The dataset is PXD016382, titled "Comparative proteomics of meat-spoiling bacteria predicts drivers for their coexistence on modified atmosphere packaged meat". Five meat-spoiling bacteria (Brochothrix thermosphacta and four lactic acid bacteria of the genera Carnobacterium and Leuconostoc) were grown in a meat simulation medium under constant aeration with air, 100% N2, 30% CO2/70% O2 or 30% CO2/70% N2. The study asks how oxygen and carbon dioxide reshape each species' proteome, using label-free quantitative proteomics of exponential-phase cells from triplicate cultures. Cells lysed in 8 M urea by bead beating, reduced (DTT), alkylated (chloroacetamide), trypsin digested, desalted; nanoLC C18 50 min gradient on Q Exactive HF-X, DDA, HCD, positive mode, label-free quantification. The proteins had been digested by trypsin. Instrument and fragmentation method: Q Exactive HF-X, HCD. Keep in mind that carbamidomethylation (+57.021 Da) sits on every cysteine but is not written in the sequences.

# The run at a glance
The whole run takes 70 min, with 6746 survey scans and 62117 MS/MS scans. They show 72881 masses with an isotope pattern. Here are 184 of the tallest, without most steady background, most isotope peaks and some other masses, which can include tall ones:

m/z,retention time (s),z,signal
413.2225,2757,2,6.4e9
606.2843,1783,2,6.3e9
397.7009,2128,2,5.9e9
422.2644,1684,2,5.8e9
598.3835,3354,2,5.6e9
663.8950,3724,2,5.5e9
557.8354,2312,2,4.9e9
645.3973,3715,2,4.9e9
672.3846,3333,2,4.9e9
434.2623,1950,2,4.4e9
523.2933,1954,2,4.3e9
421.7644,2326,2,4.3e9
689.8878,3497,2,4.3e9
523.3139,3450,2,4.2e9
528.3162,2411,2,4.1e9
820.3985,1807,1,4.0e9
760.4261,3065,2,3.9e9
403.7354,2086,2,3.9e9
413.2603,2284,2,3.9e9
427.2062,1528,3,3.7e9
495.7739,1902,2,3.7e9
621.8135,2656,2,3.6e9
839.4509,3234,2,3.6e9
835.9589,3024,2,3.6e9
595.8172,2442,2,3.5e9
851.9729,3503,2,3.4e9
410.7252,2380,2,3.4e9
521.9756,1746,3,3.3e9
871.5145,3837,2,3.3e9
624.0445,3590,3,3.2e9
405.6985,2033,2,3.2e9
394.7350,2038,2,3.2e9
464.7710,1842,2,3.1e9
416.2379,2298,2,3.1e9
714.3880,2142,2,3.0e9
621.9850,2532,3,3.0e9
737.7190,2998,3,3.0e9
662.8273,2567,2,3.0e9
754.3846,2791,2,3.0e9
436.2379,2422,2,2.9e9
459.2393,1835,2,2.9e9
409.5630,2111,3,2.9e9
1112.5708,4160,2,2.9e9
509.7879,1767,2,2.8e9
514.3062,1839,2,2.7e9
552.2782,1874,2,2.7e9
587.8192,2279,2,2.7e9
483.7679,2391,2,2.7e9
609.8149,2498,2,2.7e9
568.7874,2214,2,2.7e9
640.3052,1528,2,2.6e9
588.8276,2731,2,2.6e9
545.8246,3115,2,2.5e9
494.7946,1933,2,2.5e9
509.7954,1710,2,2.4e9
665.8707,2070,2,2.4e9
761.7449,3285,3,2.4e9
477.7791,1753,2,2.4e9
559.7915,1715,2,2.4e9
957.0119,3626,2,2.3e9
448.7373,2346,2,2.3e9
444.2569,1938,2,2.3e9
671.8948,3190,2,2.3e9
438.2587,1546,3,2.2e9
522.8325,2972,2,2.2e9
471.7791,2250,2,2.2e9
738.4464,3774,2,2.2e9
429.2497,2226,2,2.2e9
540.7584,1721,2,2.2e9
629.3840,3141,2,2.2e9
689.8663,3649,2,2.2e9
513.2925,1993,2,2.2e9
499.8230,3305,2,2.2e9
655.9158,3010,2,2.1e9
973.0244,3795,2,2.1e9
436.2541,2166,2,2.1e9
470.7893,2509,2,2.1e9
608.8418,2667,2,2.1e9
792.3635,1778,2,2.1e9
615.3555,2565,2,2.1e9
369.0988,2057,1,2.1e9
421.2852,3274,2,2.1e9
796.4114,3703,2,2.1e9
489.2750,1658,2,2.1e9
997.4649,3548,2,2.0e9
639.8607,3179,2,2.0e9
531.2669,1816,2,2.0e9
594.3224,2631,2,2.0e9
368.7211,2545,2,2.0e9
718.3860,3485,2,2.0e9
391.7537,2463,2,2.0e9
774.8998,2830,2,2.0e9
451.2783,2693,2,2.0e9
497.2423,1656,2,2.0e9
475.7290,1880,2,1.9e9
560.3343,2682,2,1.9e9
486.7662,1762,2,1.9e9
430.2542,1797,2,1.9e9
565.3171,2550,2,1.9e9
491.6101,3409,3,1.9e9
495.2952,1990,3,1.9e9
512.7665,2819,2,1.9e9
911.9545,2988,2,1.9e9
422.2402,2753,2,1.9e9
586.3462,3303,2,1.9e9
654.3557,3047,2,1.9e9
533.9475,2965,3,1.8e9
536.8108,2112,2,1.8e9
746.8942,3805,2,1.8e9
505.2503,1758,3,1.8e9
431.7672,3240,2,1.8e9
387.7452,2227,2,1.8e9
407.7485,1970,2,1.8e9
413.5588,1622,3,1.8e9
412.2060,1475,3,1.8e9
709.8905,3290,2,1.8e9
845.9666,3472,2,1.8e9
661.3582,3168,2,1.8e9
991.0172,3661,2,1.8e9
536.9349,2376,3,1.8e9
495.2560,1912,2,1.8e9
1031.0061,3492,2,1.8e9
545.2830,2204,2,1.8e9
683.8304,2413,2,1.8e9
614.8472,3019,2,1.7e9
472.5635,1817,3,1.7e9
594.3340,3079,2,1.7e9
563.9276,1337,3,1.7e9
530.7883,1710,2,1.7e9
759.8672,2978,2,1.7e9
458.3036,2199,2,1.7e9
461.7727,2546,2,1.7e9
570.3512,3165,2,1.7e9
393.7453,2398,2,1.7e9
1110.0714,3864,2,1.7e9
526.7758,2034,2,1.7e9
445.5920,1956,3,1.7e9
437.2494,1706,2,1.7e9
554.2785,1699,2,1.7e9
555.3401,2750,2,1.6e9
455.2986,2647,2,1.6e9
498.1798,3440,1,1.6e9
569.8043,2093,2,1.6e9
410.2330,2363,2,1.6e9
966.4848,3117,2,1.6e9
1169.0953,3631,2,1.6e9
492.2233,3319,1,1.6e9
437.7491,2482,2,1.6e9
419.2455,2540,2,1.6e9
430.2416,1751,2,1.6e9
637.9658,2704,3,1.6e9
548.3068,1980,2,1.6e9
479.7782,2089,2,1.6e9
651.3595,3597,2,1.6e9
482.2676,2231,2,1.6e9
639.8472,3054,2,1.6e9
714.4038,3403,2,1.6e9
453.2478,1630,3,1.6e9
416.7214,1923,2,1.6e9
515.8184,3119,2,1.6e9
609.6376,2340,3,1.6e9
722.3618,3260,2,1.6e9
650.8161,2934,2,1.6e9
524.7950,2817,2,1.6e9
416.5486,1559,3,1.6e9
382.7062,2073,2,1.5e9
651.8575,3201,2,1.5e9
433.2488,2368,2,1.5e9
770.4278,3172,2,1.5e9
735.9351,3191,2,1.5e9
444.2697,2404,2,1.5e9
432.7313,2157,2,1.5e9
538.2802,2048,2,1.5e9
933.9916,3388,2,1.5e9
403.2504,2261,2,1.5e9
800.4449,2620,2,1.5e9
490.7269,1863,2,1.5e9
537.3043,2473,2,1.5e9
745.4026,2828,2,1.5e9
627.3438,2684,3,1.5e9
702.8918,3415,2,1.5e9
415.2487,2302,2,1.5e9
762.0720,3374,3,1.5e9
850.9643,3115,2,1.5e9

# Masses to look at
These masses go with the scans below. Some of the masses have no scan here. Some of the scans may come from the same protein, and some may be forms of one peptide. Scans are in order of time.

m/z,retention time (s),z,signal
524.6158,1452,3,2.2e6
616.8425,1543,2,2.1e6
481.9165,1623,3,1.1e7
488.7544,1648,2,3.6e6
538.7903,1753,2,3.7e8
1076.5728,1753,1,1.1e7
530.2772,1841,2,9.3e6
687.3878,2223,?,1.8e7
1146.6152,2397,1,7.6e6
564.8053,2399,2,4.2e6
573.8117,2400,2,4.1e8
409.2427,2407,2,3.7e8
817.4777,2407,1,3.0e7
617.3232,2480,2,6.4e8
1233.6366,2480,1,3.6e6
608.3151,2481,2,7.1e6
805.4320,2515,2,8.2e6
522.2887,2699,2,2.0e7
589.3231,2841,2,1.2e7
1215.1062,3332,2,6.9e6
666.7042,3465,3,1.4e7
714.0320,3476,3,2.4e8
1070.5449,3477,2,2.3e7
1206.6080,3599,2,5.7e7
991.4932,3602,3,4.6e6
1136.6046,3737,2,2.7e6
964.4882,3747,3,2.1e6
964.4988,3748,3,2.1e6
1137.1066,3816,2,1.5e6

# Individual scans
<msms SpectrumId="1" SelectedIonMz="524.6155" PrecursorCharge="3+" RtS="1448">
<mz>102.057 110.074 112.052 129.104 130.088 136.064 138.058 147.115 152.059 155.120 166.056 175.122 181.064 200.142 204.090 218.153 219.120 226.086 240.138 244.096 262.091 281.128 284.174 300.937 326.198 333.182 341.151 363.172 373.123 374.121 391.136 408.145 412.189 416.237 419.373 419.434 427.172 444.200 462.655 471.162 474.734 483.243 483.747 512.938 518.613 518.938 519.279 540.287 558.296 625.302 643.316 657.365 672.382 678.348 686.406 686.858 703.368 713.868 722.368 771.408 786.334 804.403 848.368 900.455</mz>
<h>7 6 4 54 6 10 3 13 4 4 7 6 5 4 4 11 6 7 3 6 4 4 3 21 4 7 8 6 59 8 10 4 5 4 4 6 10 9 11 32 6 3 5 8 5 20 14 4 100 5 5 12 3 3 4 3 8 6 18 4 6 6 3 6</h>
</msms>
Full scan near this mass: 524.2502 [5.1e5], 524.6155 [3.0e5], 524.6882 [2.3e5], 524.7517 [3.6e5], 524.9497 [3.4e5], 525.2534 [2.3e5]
Call: KAEIMVEKEETHK
P(correct): 0.98
Could also be: none close
From: DNA-directed RNA polymerase subunit alpha (rpoA, A0A2R7ZUH6)
Explained peaks:
imm E	102.057
imm H	110.074
y1-H2O	129.104
y1-NH3	130.088
y1	147.115
b2	200.142
y2	284.174
precursor-H2O³⁺	518.613
precursor-NH3³⁺	518.938
y5-H2O	625.302
y5	643.316
b6	672.382
y11-NH3²⁺	678.348
y11²⁺	686.858
y12-NH3²⁺	713.868
y12²⁺	722.368
y6	771.408
y7	900.455
Likely co-fragmented peptide: ENM(ox)VPQDAK, 2+, precursor 524.25. Ions: y2 218.153, b2 244.096, y3 333.182, b3 391.136, y5 558.296, y6 657.365, y7 804.403

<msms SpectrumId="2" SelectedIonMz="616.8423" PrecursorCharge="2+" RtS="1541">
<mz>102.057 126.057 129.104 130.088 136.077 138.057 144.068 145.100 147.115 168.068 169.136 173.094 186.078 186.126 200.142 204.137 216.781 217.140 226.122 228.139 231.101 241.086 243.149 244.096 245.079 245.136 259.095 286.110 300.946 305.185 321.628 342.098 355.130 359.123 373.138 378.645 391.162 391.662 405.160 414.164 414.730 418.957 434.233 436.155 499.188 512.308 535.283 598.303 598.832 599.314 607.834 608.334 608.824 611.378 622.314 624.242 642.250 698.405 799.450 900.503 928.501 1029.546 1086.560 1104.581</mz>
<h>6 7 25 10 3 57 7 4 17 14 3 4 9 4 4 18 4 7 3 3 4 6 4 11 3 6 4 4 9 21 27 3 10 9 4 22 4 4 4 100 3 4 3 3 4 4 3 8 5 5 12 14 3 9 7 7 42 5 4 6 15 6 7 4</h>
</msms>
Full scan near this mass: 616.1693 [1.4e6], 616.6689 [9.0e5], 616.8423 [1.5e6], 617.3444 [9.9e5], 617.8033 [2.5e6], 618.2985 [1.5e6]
Call: RNGALVSTETGK
P(correct): 0.99
Could also be: none close
From: Large ribosomal subunit assembly factor BipA (typA, A0A2R8A0V0)
Explained peaks:
imm E	102.057
y1-H2O	129.104
y1-NH3	130.088
y1	147.115
y2-H2O	186.126
y2	204.137
y3	305.185
y4	434.233
b5	512.308
y5	535.283
precursor-H2O²⁺	607.834
precursor-NH3²⁺	608.334
b6	611.378
y6	622.314
b7	698.405
b8	799.450
a9	900.503
b9	928.501
b10	1029.546
b11	1086.560

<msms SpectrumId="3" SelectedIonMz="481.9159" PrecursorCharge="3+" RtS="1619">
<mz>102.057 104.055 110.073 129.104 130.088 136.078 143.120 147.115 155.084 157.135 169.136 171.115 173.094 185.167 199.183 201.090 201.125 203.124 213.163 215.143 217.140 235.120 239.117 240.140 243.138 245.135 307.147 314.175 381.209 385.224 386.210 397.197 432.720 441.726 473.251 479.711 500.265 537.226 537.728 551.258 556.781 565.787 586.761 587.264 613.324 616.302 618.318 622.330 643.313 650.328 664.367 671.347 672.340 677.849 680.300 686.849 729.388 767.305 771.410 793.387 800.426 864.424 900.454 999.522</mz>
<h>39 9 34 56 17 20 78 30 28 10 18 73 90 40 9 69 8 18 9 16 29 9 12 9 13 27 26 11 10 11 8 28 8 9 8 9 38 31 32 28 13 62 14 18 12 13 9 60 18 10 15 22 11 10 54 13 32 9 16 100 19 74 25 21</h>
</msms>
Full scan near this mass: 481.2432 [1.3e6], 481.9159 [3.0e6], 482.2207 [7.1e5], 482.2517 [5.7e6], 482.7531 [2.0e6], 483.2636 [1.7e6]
Compared with scan 1, this peptide measures about 128.10 Da lighter. Shared peaks include that scan's y1, y5, y6, y7 and y11²⁺.
Call: AEIMVEKEETHK
P(correct): 0.99
Could also be: none close
From: DNA-directed RNA polymerase subunit alpha (rpoA, A0A2R7ZUH6)
Explained peaks:
imm E	102.057
imm M	104.055
imm H	110.073
y1-H2O	129.104
y1-NH3	130.088
y1	147.115
a2	173.094
b2	201.090
b3	314.175
y3	385.224
y6²⁺	386.210
y7-H2O²⁺	441.726
internal EIMV	473.251
y8²⁺	500.265
y9-H2O²⁺	556.781
y9²⁺	565.787
y10-H2O²⁺	613.324
y10²⁺	622.330
y5	643.313
y11-H2O²⁺	677.849
y11²⁺	686.849
y6	771.410
y7	900.454
y8	999.522
Likely co-fragmented peptide: VALEM(ox)QEK, 2+, precursor 482.25. Ions: b2 171.115, y4 551.258, y5 680.300, y6 793.387, y7 864.424

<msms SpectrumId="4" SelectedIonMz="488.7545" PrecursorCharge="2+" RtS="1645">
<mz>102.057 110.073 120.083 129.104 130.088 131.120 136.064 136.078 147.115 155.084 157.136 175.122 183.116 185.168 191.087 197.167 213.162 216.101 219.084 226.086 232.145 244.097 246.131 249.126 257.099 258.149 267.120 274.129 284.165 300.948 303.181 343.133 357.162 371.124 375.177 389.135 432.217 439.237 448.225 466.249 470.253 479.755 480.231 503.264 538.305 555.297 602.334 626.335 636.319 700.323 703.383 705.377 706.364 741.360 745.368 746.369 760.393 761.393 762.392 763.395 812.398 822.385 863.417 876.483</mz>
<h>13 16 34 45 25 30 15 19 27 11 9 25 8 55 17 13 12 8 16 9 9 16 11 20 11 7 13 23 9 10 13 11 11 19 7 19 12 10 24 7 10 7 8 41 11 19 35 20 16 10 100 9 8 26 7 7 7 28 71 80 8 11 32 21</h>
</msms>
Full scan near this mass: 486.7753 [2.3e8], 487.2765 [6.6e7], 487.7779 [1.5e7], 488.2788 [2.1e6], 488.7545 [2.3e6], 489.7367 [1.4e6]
Call: ICTVAEGAR
P(correct): 0.99
Could also be: none close
From: DNA-directed RNA polymerase subunit alpha (rpoA, A0A2R7ZUH6)
Explained peaks:
imm E	102.057
y1	175.122
a2	246.131
b2	274.129
y3	303.181
b3-H2O	357.162
b3	375.177
y8²⁺	432.217
y5	503.264
y6	602.334
y7	703.383
y8	863.417

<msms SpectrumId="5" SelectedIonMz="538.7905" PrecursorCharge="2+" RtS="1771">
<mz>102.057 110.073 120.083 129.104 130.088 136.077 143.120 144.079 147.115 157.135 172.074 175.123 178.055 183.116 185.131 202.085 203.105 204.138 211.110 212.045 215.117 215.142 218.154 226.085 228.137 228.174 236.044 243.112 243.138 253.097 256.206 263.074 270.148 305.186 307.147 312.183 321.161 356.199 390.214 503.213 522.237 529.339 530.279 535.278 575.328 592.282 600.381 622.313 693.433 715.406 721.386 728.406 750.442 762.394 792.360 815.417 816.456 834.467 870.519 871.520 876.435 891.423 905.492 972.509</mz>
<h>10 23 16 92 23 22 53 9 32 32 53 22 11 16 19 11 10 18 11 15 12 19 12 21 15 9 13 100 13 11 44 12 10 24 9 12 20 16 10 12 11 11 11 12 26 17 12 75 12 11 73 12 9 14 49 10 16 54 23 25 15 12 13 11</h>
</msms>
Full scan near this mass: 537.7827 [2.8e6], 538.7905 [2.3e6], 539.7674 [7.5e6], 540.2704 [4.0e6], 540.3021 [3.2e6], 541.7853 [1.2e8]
Relative to scan 2, the neutral mass is about 156.10 Da lighter. Shared peaks include scan 2's y1, y2, y3, y5 and y6. Shifted by that mass: scan 2's b5 to 356.199 (b4 here).
Call: NGALVSTETGK
P(correct): 0.99
Could also be: none close
From: Large ribosomal subunit assembly factor BipA (typA, A0A2R8A0V0)
Explained peaks:
imm E	102.057
y1-H2O	129.104
y1-NH3	130.088
a2	144.079
y1	147.115
b2	172.074
y2	204.138
a3	215.117
b3-NH3	226.085
b3	243.112
y3	305.186
b4	356.199
precursor-NH3²⁺	530.279
y5	535.278
y6	622.313
y7	721.386
y8-H2O	816.456
y8	834.467

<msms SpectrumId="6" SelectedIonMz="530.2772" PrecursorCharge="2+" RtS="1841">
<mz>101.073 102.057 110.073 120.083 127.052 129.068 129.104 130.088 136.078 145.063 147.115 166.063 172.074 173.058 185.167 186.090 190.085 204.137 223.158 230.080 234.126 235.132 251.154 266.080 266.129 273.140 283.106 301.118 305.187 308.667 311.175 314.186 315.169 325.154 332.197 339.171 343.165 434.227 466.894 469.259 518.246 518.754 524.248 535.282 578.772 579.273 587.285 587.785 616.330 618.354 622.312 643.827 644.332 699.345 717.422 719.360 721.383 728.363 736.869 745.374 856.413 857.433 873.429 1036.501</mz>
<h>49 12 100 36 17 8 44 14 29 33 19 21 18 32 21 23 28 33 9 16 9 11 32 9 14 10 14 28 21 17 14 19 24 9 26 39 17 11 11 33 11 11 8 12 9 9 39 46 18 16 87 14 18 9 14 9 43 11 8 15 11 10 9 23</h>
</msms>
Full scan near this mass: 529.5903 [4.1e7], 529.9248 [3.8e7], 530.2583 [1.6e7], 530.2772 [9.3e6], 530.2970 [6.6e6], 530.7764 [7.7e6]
Call: N(-nh3)GALVSTETGK
P(correct): 0.30
Could also be: none close
From: Large ribosomal subunit assembly factor BipA (typA, A0A2R8A0V0), if the peptide is right
Explained peaks:
imm E	102.057
a2	127.052
y1-H2O	129.104
y1-NH3	130.088
y1	147.115
y2	204.137
y3	305.187
a4	311.175
b4	339.171
y4	434.227
y5	535.282
y6	622.312
y7	721.383
b9	856.413

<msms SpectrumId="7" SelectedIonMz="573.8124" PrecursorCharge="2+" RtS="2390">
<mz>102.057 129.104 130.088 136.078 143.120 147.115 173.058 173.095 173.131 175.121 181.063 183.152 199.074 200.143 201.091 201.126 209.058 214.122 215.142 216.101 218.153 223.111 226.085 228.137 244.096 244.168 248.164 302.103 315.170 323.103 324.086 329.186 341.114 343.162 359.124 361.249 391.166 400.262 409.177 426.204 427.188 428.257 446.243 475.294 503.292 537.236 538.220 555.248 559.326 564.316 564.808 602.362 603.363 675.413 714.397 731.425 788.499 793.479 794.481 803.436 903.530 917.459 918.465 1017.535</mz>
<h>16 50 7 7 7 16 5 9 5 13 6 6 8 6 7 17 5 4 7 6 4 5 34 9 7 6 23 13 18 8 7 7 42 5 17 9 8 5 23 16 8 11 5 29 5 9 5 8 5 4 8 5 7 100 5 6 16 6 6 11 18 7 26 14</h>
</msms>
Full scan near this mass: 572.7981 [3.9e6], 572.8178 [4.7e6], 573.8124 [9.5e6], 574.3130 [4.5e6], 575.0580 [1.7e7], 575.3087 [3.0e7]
Call: ENDITVNITK
P(correct): 0.99
Could also be: none close
From: Large ribosomal subunit assembly factor BipA (typA, A0A2R8A0V0)
Explained peaks:
a1	102.057
y1-H2O	129.104
y1-NH3	130.088
y1	147.115
internal TV-CO	173.131
internal NI-CO	200.143
internal TV	201.126
internal VN	214.122
internal IT	215.142
a2	216.101
b2-H2O	226.085
internal NI	228.137
b2	244.096
y2	248.164
internal TVN	315.170
internal NIT	329.186
b3-H2O	341.114
b3	359.124
y3	361.249
internal ITVN	428.257
y4	475.294
b5-H2O	555.248
precursor-H2O²⁺	564.808
y6	675.413
y7	788.499
y8	903.530

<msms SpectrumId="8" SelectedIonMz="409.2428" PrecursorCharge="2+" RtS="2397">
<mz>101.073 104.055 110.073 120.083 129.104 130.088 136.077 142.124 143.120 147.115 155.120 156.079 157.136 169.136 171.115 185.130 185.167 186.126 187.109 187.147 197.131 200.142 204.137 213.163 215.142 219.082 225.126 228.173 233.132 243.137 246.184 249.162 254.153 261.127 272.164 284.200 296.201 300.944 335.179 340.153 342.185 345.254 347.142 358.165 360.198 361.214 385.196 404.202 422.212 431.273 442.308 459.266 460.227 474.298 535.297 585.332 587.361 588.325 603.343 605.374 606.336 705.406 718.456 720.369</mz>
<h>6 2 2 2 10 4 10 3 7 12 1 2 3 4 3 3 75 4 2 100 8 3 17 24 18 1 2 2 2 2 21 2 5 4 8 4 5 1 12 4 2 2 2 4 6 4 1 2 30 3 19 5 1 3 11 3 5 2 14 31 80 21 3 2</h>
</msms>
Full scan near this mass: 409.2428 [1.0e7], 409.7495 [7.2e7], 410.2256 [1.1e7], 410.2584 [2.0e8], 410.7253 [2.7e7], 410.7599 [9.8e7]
Call: TIEIDVK
P(correct): 0.99
Could also be: none close
From: DNA-directed RNA polymerase subunit alpha (rpoA, A0A2R7ZUH6)
Explained peaks:
y1-H2O	129.104
y1-NH3	130.088
y1	147.115
a2	187.147
b2-H2O	197.131
b2	215.142
y2-H2O	228.173
y2	246.184
internal EID-H2O	340.153
internal EID	358.165
y3	361.214
y4	474.298
y5-H2O	585.332
y5	603.343
Likely co-fragmented peptide: IVAISMGK, 2+, precursor 409.75. Ions: y2 204.137, b2 213.163, b3 284.200, y3 335.179, y4 422.212, y5 535.297, y6 606.336, y7 705.406

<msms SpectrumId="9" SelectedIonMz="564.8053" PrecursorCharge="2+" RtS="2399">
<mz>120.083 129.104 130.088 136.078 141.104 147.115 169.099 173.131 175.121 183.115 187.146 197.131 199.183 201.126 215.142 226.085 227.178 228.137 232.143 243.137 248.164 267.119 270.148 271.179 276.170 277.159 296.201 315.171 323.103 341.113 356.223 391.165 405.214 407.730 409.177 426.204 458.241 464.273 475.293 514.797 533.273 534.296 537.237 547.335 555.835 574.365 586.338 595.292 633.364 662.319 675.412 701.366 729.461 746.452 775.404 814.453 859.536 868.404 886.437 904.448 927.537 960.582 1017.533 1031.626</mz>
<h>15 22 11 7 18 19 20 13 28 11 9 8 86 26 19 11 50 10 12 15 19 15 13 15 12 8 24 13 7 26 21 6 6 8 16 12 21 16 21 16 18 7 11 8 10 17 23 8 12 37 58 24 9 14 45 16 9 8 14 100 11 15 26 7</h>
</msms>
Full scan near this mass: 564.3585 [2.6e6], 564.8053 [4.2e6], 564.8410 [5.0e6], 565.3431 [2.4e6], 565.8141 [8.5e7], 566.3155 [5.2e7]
Compared with scan 7, this peptide measures about 18.01 Da lighter. Shared peaks include that scan's y1, y2, y4 and y6. Moved by the same mass: scan 7's b2 to 226.085, b3 to 341.113.
Call: (pyro)-ENDITVNITK
P(correct): 0.70
Could also be: none close
From: Large ribosomal subunit assembly factor BipA (typA, A0A2R8A0V0), if the peptide is right
Explained peaks:
y1-H2O	129.104
y1-NH3	130.088
y1	147.115
b2	226.085
y2	248.164
b3-H2O	323.103
b3	341.113
y4	475.293
b5-H2O	537.237
y5	574.365
y6	675.412

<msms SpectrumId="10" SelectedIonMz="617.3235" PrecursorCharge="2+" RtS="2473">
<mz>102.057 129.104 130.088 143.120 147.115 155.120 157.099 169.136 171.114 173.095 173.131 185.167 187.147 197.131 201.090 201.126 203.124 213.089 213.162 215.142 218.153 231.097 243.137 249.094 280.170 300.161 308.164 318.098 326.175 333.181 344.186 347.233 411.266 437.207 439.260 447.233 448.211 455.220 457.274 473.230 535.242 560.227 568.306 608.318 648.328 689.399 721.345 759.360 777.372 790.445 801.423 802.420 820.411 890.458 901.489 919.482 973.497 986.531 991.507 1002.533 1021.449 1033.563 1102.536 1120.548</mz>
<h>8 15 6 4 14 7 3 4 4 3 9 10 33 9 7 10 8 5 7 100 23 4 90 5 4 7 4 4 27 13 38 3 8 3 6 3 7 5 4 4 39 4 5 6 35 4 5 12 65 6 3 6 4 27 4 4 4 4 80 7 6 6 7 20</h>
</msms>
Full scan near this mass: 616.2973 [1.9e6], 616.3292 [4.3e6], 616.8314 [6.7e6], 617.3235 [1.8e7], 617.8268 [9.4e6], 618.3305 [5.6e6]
Call: IETIEISDDAK
P(correct): 0.99
Could also be: none close
From: DNA-directed RNA polymerase subunit alpha (rpoA, A0A2R7ZUH6)
Explained peaks:
imm E	102.057
y1-H2O	129.104
y1-NH3	130.088
y1	147.115
y2-NH3	201.126
a2	215.142
y2	218.153
b2	243.137
internal SDD	318.098
b3-H2O	326.175
y3	333.181
b3	344.186
b4-H2O	439.260
y4	448.211
b4	457.274
internal ETIE	473.230
y5	535.242
b5-H2O	568.306
precursor-H2O²⁺	608.318
y6	648.328
y7-H2O	759.360
y7	777.372
y8	890.458
y9-H2O	973.497
y9	991.507
y10-H2O	1102.536
y10	1120.548

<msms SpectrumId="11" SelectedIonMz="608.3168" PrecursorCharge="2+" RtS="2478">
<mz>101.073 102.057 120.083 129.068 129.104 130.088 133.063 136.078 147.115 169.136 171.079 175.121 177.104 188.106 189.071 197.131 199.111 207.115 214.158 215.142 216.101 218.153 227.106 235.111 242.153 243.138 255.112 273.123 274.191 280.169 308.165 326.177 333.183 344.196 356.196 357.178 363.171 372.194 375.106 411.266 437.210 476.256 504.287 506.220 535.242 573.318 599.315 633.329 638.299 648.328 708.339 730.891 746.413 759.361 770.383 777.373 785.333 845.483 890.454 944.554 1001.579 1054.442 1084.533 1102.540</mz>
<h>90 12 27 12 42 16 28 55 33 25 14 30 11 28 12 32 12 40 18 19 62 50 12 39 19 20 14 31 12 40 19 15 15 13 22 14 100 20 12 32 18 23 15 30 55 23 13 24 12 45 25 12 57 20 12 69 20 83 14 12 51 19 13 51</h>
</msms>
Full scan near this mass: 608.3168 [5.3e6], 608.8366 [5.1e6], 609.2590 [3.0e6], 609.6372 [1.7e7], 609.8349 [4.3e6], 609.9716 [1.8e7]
Against scan 10, the neutral mass is about 18.01 Da lighter. The peaks in common include that scan's b2, y1, y2, y3, y5, y6, y7 and y8. Moved by the same mass: that scan's b3 to 326.177, y10 to 1102.540.
Call: IET(-h2o)IEISDDAK
P(correct): 0.90
Could also be: none close
From: DNA-directed RNA polymerase subunit alpha (rpoA, A0A2R7ZUH6)
Explained peaks:
imm E	102.057
y1-H2O	129.104
y1-NH3	130.088
y1	147.115
a2	215.142
y2	218.153
b2	243.138
b3-H2O	308.165
b3	326.177
y3	333.183
y5	535.242
precursor-H2O²⁺	599.315
y6	648.328
y7-H2O	759.361
y7	777.373
y8	890.454
y10-H2O	1084.533
y10	1102.540

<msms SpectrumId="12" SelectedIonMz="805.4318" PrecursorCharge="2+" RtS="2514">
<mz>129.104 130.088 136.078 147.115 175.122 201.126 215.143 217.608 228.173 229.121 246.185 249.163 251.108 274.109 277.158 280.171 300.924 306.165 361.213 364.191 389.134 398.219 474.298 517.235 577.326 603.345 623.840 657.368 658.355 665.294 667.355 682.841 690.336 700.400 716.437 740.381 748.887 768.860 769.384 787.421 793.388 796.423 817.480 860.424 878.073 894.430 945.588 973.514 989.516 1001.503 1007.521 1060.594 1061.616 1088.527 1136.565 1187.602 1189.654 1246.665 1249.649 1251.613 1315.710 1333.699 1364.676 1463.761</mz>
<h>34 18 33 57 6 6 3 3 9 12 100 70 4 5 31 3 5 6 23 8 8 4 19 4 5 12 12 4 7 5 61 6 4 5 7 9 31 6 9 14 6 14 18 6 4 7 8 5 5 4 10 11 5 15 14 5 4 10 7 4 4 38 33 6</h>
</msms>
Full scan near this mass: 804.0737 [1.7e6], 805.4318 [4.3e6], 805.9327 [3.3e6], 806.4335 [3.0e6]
Compared with scan 8, this peptide measures about 792.38 Da heavier. Recurring here: that scan's y1, y2, y3, y4 and y5. Moved by the same mass: scan 8's b2 to 1007.521 (b9 here).
Call: LYSGEDKTIEIDVK
P(correct): 0.99
Could also be: none close
From: DNA-directed RNA polymerase subunit alpha (rpoA, A0A2R7ZUH6)
Explained peaks:
y1-H2O	129.104
y1-NH3	130.088
imm Y	136.078
y1	147.115
internal ID-CO	201.126
internal TI	215.143
y2-H2O	228.173
internal ID	229.121
y2	246.185
a2	249.163
internal YS	251.108
internal SGE	274.109
b2	277.158
y3	361.213
b3	364.191
internal SGED	389.134
y4	474.298
y5	603.345
y11²⁺	623.840
y12-H2O²⁺	658.355
b6	665.294
y12²⁺	667.355
b12²⁺	682.841
y6	716.437
y13-NH3²⁺	740.381
y13²⁺	748.887
b7	793.388
precursor-H2O²⁺	796.423
y7	817.480
b8	894.430
y8	945.588
b9-H2O	989.516
b9	1007.521
y9	1060.594
b10	1136.565
y10	1189.654
y11	1246.665
b11	1249.649
y12-H2O	1315.710
y12	1333.699
b12	1364.676
b13	1463.761

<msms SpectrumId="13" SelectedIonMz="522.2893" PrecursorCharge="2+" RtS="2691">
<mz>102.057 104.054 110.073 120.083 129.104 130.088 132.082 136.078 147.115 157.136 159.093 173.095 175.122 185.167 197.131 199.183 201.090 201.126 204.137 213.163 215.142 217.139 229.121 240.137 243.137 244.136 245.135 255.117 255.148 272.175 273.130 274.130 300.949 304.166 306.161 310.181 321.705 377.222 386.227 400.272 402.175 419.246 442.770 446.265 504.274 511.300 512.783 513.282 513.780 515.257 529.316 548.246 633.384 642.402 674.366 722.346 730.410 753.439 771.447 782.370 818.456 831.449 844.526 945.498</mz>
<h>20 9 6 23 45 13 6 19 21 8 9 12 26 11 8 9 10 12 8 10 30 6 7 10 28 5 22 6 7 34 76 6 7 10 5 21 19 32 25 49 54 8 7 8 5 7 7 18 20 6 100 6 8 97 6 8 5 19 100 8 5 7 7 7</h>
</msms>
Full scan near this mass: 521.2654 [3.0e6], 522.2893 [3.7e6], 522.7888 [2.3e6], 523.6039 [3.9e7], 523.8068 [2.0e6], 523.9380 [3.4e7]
Call: (fo)-MIEIEKPR
P(correct): 0.90
Could also be: none close
From: DNA-directed RNA polymerase subunit alpha (rpoA, A0A2R7ZUH6)
Explained peaks:
imm E	102.057
imm M	104.054
y1	175.122
internal IE-CO	215.142
internal IE	243.137
a2	245.135
b2-H2O	255.117
y2-NH3	255.148
y2	272.175
b2	273.130
y5²⁺	321.705
y6-H2O²⁺	377.222
y6²⁺	386.227
y3	400.272
b3	402.175
y7²⁺	442.770
precursor-H2O²⁺	513.282
precursor-NH3²⁺	513.780
b4	515.257
y4	529.316
y5	642.402
y6-H2O	753.439
y6	771.447

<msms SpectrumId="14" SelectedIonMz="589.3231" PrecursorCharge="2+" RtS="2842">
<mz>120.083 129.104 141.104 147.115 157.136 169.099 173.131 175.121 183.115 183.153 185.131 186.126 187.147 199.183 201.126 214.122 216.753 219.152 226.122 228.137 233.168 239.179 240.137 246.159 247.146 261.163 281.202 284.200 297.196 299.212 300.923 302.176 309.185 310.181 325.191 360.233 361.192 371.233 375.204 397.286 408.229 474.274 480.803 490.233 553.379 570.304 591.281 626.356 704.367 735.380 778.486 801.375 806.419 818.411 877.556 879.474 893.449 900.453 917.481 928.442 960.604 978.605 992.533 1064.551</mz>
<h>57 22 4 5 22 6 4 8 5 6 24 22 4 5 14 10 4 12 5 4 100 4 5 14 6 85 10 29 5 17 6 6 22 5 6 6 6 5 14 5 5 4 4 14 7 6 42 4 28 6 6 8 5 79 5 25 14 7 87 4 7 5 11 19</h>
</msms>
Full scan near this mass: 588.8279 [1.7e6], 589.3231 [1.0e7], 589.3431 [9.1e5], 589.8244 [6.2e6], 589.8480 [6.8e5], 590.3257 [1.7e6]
Call: IFVNLTDEAR
P(correct): 0.99
Could also be: none close
From: DNA-directed RNA polymerase subunit alpha (rpoA, A0A2R7ZUH6)
Explained peaks:
imm F	120.083
y1	175.121
internal VN-CO	186.126
internal VN	214.122
internal FV-CO	219.152
internal NL	228.137
a2	233.168
y2	246.159
internal FV	247.146
b2	261.163
b3	360.233
internal FVN	361.192
y3	375.204
b4	474.274
y4	490.233
y5	591.281
y6	704.367
y7	818.411
y8-NH3	900.453
y8	917.481
y9	1064.551

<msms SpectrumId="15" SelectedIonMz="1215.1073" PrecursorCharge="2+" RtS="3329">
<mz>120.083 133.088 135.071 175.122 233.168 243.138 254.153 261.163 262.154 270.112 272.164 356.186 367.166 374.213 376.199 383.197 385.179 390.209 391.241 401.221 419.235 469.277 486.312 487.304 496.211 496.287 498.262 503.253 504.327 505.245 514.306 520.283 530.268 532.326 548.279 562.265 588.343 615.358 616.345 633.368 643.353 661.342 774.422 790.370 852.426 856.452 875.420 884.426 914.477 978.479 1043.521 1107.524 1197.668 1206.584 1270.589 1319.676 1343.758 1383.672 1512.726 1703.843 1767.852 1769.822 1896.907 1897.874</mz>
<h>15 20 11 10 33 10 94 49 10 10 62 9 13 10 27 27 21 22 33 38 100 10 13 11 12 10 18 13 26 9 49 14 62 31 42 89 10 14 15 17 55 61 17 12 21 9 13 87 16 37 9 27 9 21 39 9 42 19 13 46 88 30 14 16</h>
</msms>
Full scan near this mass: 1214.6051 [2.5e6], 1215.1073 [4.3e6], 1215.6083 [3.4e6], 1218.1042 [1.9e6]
Call: GTIFIEPGTEIYEGM(ox)IVGENSR isolated at M+1
P(correct): 0.99
Could also be: none close
From: Large ribosomal subunit assembly factor BipA (typA, A0A2R8A0V0)
Explained peaks:
imm F	120.083
y1	175.122
internal IF-CO	233.168
internal IE	243.138
b3-H2O	254.153
internal IF	261.163
y2	262.154
b3	272.164
y3	376.199
internal EPGT	385.179
internal FIE	390.209
a4	391.241
b4-H2O	401.221
b4	419.235
internal PGTEI	498.262
y4	505.245
b5-H2O	514.306
y5	562.265
b6-H2O	643.353
y7	774.422
y16-CH4SO²⁺	852.426
y16-H2O²⁺	875.420
y16²⁺	884.426
y9-CH4SO	914.477
y9	978.479
y10-CH4SO	1043.521
y10	1107.524
y11-CH4SO	1206.584
y11	1270.589
y12-CH4SO	1319.676
y12	1383.672
y13	1512.726
y16-CH4SO	1703.843

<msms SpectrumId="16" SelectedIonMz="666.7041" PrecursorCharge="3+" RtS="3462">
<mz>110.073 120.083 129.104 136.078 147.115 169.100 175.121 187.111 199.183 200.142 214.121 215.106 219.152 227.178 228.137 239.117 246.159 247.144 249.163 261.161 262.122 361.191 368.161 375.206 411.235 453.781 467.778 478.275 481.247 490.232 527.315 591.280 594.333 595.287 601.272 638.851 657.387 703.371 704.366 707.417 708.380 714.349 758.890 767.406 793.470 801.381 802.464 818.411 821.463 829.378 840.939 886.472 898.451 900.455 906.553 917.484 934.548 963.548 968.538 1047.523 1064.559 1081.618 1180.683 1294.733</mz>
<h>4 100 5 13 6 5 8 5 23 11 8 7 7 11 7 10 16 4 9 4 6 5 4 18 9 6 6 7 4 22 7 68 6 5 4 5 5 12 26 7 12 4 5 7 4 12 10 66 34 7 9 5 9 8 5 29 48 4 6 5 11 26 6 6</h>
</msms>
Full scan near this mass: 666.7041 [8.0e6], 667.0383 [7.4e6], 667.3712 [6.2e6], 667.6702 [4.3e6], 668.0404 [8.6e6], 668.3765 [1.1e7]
Relative to scan 14, this peptide measures about 820.46 Da heavier. Shared peaks include scan 14's y2, y3, y4, y5, y6, y7, y8 and y9. Shifted by that mass: scan 14's b2 to 1081.618 (b9 here), b3 to 1180.683 (b10 here), b4 to 1294.733 (b11 here).
Call: ILTEHLNIFVNLTDEAR
P(correct): 0.99
Could also be: none close
From: DNA-directed RNA polymerase subunit alpha (rpoA, A0A2R7ZUH6)
Explained peaks:
imm H	110.073
imm F	120.083
y1	175.121
a2	199.183
internal LN-CO	200.142
internal VN	214.121
b2	227.178
internal LN	228.137
y2	246.159
internal IF	261.161
internal FVN	361.191
internal TEH	368.161
y3	375.206
b7²⁺	411.235
b8²⁺	467.778
internal LTEH	481.247
y4	490.232
y5	591.280
b5	594.333
y6	704.366
b6	707.417
a7	793.470
y7-NH3	801.381
y7	818.411
b7	821.463
y15²⁺	886.472
y8-NH3	900.455
a8	906.553
y8	917.484
b8	934.548
y9-NH3	1047.523
y9	1064.559
b9	1081.618
b10	1180.683
b11	1294.733

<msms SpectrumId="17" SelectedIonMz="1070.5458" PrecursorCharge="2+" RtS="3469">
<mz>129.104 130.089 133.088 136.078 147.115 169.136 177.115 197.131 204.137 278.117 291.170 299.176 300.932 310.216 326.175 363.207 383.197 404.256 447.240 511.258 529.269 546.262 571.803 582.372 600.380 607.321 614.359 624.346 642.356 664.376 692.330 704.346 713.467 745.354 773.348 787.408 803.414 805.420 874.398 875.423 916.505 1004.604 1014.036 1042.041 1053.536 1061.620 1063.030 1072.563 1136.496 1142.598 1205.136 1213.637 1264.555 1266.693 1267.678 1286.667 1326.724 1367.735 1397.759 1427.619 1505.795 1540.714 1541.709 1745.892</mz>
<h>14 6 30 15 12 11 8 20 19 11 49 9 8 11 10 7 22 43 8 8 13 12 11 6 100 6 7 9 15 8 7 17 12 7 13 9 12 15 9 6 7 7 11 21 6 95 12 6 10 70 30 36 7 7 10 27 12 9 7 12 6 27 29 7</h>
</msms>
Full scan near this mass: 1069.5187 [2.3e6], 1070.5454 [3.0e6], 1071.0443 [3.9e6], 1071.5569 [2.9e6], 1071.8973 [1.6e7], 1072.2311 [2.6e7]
Call: GYGIMNHTFDQYLPVLSGK
P(correct): 0.99
Could also be: none close
From: Large ribosomal subunit assembly factor BipA (typA, A0A2R8A0V0)
Explained peaks:
y1-H2O	129.104
y1-NH3	130.089
imm Y	136.078
y1	147.115
y2	204.137
b3	278.117
y3	291.170
internal LPV	310.216
y4	404.256
y6-H2O	582.372
y6	600.380
y7	713.467
a7	745.354
b7	773.348
b8	874.398
y9	1004.604
y18²⁺	1042.041
b10	1136.496
b11	1264.555
y11	1266.693
y12	1367.735
b12	1427.619
b13	1540.714
b13 isotope	1541.709

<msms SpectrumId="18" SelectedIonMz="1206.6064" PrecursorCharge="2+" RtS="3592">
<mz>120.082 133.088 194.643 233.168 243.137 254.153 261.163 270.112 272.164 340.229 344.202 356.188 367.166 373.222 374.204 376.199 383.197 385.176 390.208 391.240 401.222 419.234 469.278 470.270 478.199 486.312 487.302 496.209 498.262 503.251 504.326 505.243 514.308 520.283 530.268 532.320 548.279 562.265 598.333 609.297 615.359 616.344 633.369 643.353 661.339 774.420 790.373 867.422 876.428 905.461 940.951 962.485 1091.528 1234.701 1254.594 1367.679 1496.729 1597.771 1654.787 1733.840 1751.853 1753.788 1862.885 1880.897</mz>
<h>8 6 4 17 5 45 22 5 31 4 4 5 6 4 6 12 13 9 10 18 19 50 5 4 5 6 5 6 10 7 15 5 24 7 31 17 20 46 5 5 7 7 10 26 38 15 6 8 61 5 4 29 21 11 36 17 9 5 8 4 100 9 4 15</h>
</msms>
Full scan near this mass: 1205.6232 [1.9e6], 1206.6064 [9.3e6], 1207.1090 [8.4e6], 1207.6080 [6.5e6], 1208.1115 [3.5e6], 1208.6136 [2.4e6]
Call: GTIFIEPGTEIYEGMIVGENSR
P(correct): 0.99
Could also be: none close
From: Large ribosomal subunit assembly factor BipA (typA, A0A2R8A0V0)
Explained peaks:
imm F	120.082
internal IF-CO	233.168
internal IE	243.137
b3-H2O	254.153
internal IF	261.163
b3	272.164
internal MIV	344.202
y3	376.199
internal EPGT	385.176
internal FIE	390.208
a4	391.240
b4-H2O	401.222
b4	419.234
internal PGTEI	498.262
a5	504.326
y4	505.243
b5-H2O	514.308
b5	532.320
y5	562.265
b6-H2O	643.353
y6	661.339
y7	774.420
y16-H2O²⁺	867.422
y16²⁺	876.428
y8	905.461
y17²⁺	940.951
y9	962.485
y10	1091.528
y11	1254.594
y12	1367.679
y13	1496.729
y14	1597.771
y15	1654.787
y17-H2O	1862.885
y17	1880.897

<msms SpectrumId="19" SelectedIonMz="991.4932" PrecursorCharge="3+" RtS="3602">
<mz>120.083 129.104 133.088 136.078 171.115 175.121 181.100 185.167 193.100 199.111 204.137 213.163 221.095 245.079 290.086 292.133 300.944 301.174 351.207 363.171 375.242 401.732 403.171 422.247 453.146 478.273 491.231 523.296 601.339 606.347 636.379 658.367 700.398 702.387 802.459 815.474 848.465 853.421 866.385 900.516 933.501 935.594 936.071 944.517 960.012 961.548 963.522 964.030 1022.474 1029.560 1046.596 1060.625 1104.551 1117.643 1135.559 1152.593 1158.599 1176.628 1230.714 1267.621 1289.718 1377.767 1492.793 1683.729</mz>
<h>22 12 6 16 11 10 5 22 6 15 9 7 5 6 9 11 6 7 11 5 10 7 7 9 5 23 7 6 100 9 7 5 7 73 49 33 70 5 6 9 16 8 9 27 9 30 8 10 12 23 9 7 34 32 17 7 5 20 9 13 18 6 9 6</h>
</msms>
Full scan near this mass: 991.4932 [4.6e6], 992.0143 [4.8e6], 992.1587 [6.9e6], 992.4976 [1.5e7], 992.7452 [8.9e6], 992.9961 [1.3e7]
Call: KLSLEESLEFLGDDEYCEITPESIR
P(correct): 0.99
Could also be: none close
From: Large ribosomal subunit assembly factor BipA (typA, A0A2R8A0V0)
Explained peaks:
imm F	120.083
imm Y	136.078
internal LG	171.115
y1	175.121
internal TP-H2O	181.100
internal TP	199.111
internal DE	245.079
internal CE	290.086
y5²⁺	301.174
y3	375.242
internal CEI	403.171
y5	601.339
b6	700.398
y6	702.387
y7	815.474
b15²⁺	853.421
b8	900.516
y8	944.517
b9	1029.560
y9	1104.551
b10	1176.628
y10	1267.621
b11	1289.718
y14	1683.729

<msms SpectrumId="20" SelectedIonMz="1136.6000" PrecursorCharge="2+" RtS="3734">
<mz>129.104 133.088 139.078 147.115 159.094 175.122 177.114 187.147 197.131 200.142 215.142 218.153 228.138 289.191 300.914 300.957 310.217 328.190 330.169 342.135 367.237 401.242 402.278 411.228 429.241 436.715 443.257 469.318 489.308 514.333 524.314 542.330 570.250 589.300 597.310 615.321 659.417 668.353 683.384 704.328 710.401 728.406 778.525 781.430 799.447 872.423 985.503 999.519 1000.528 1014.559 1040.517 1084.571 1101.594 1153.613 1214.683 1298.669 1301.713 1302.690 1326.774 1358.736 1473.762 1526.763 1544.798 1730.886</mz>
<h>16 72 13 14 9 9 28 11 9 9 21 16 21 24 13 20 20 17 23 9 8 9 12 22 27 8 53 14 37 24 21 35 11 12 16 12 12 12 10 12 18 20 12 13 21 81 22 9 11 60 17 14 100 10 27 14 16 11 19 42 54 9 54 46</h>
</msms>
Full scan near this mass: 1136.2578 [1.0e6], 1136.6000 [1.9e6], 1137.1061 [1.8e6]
Call: LTLDVWADGSISPEEAVSLAAK
P(correct): 0.99
Could also be: none close
From: DNA-directed RNA polymerase subunit alpha (rpoA, A0A2R7ZUH6)
Explained peaks:
y1-H2O	129.104
y1	147.115
imm W	159.094
a2	187.147
b2-H2O	197.131
y2-H2O	200.142
b2	215.142
y2	218.153
y3	289.191
b3-H2O	310.217
internal LDV	328.190
internal TLD	330.169
y4	402.278
internal TLDV	429.241
b4	443.257
y5	489.308
a5	514.333
b5-H2O	524.314
b5	542.330
y7	659.417
b6-H2O	710.401
b6	728.406
b7-H2O	781.430
b7	799.447
y10	1014.559
b10-H2O	1040.517
y11-NH3	1084.571
y11	1101.594
b11-H2O	1153.613
y12	1214.683
y13	1301.713
y14	1358.736
y15	1473.762
y16	1544.798
y17	1730.886

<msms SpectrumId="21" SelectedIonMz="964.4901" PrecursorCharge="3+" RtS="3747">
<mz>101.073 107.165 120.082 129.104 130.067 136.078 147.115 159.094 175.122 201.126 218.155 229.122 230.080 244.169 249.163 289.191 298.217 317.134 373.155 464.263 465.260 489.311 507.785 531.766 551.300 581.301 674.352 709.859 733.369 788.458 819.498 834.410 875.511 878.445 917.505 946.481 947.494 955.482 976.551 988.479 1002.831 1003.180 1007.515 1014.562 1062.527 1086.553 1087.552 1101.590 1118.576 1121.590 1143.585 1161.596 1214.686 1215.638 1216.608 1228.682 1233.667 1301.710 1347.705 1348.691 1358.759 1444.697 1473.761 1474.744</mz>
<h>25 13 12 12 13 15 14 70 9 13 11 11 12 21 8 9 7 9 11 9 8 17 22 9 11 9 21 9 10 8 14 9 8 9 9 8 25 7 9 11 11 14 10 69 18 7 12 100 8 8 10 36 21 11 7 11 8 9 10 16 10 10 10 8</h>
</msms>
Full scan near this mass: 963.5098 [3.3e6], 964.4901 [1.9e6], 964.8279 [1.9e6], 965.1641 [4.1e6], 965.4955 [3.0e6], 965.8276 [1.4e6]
Against scan 20, the neutral mass is about 619.26 Da heavier. The peaks in common include scan 20's y2, y3, y5, y10, y11, y12, y13 and y15. Shifted by that mass: scan 20's b2 to 834.410 (b7 here), b4 to 1062.527 (b9 here), b5 to 1161.596 (b10 here).
Call: DNFDKLTLDVWADGSISPEEAVSLAAK
P(correct): 0.90
Could also be: none close
From: DNA-directed RNA polymerase subunit alpha (rpoA, A0A2R7ZUH6)
Explained peaks:
imm F	120.082
y1-H2O	129.104
y1	147.115
imm W	159.094
y2-NH3	201.126
y2	218.155
internal LD	229.122
b2	230.080
y3	289.191
internal WAD	373.155
y5	489.311
y10²⁺	507.785
b9²⁺	531.766
y11²⁺	551.300
b10²⁺	581.301
b12²⁺	709.859
b6	733.369
y8	788.458
b7	834.410
y9	917.505
b8	947.494
y10	1014.562
b9	1062.527
y11	1101.590
b10-H2O	1143.585
b10	1161.596
y12	1214.686
y13	1301.710
y15	1473.761

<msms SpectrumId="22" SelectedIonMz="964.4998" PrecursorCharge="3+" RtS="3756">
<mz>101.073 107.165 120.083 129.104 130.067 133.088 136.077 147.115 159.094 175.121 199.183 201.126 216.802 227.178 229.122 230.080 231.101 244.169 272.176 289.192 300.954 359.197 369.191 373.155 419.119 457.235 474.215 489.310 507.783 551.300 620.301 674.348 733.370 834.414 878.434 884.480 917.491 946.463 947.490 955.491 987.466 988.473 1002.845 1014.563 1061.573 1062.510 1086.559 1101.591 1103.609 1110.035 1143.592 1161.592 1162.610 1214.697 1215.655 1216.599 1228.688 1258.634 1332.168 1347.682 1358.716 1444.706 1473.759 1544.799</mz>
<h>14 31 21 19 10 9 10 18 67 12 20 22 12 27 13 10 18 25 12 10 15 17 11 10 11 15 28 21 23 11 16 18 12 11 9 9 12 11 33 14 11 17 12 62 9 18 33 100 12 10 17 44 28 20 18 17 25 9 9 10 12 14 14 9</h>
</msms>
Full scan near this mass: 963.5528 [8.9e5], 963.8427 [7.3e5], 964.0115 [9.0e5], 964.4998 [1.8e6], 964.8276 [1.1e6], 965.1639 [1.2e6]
Same precursor as scan 21 and at about the same time. The peaks in common include that scan's y3, y5, y9, y10, y10²⁺, y11, y11²⁺ and y15.
Call: DNFDKLTLDVWADGSISPEEAVSLAAK
P(correct): 0.99
Could also be: none close
From: DNA-directed RNA polymerase subunit alpha (rpoA, A0A2R7ZUH6)
Explained peaks:
imm F	120.083
y1-H2O	129.104
y1	147.115
imm W	159.094
y2-NH3	201.126
internal LD	229.122
b2	230.080
y3	289.192
internal WAD	373.155
y5	489.310
y10²⁺	507.783
y11²⁺	551.300
b11²⁺	674.348
b6	733.370
b7	834.414
y9	917.491
b8	947.490
y10	1014.563
b9	1062.510
y11	1101.591
b10-H2O	1143.592
b10	1161.592
b11	1347.682
y14	1358.716
y15	1473.759
y16	1544.799

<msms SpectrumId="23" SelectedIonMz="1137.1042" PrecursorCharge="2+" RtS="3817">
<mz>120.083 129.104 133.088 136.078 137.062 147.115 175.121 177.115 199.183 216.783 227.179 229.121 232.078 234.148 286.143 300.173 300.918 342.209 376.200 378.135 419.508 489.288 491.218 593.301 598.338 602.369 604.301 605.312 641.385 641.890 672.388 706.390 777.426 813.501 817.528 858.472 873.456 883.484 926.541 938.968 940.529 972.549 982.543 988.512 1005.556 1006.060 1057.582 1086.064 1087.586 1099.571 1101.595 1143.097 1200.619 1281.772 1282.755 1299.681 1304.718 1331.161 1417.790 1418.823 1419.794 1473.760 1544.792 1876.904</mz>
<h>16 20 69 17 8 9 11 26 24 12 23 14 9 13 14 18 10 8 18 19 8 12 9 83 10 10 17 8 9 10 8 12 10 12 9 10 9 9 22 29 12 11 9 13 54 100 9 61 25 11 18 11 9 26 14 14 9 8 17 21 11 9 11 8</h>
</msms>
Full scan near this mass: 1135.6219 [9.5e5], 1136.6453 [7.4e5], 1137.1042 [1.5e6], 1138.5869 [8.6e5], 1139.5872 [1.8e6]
Call: LTLDVWADGSISPEEAVSLAAK isolated at M+1
P(correct): 0.55
Could also be: M(ox)VTHYAVSKGPCRPGGGRGLR isolated at M+1 (prob. 0.15)
More than one sequence is compatible with the scan.
From: DNA-directed RNA polymerase subunit alpha (rpoA, A0A2R7ZUH6), if the peptide is right
Explained peaks, taking the likeliest candidate:
y1-H2O	129.104
y1	147.115
y11	1101.595
y15	1473.760
y16	1544.792

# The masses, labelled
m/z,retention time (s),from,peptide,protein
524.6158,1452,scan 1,KAEIMVEKEETHK,rpoA
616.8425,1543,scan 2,RNGALVSTETGK,typA
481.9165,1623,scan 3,AEIMVEKEETHK,rpoA
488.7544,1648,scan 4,ICTVAEGAR,rpoA
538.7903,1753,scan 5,NGALVSTETGK,typA
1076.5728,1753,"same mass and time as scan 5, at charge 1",NGALVSTETGK,typA
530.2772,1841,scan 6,N(-nh3)GALVSTETGK (only a guess),"typA, if the peptide is right"
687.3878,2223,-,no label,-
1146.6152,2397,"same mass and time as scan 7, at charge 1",ENDITVNITK,typA
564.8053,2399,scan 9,(pyro)-ENDITVNITK (uncertain),"typA, if the peptide is right"
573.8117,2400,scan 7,ENDITVNITK,typA
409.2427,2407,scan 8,TIEIDVK,rpoA
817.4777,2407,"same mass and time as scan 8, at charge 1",TIEIDVK,rpoA
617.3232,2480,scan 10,IETIEISDDAK,rpoA
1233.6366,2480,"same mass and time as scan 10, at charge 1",IETIEISDDAK,rpoA
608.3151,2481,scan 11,IET(-h2o)IEISDDAK,rpoA
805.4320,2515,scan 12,LYSGEDKTIEIDVK,rpoA
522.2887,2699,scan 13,(fo)-MIEIEKPR,rpoA
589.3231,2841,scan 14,IFVNLTDEAR,rpoA
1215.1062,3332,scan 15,GTIFIEPGTEIYEGM(ox)IVGENSR isolated at M+1,typA
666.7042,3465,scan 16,ILTEHLNIFVNLTDEAR,rpoA
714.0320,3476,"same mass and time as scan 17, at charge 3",GYGIMNHTFDQYLPVLSGK,typA
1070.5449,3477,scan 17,GYGIMNHTFDQYLPVLSGK,typA
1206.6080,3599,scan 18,GTIFIEPGTEIYEGMIVGENSR,typA
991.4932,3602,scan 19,KLSLEESLEFLGDDEYCEITPESIR,typA
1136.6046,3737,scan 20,LTLDVWADGSISPEEAVSLAAK,rpoA
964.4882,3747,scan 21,DNFDKLTLDVWADGSISPEEAVSLAAK,rpoA
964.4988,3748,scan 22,DNFDKLTLDVWADGSISPEEAVSLAAK,rpoA
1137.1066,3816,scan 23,LTLDVWADGSISPEEAVSLAAK isolated at M+1 (uncertain),"rpoA, if the peptide is right"

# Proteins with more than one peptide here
- Scans 1, 3, 4, 8, 10, 11, 12, 13, 14, 16, 20, 21 and 22: 11 peptides of DNA-directed RNA polymerase subunit alpha (rpoA, A0A2R7ZUH6). These scans cover residues 1-19, 89-102, 127-135 and 189-245 of its 314 residues. Scan 23 may belong here too.
- Scans 2, 5, 7, 15, 17, 18 and 19: 6 peptides of Large ribosomal subunit assembly factor BipA (typA, A0A2R8A0V0). These scans cover residues 465-483, 488-499, 512-543 and 566-590 of its 614 residues. Scans 6 and 9 may belong here too.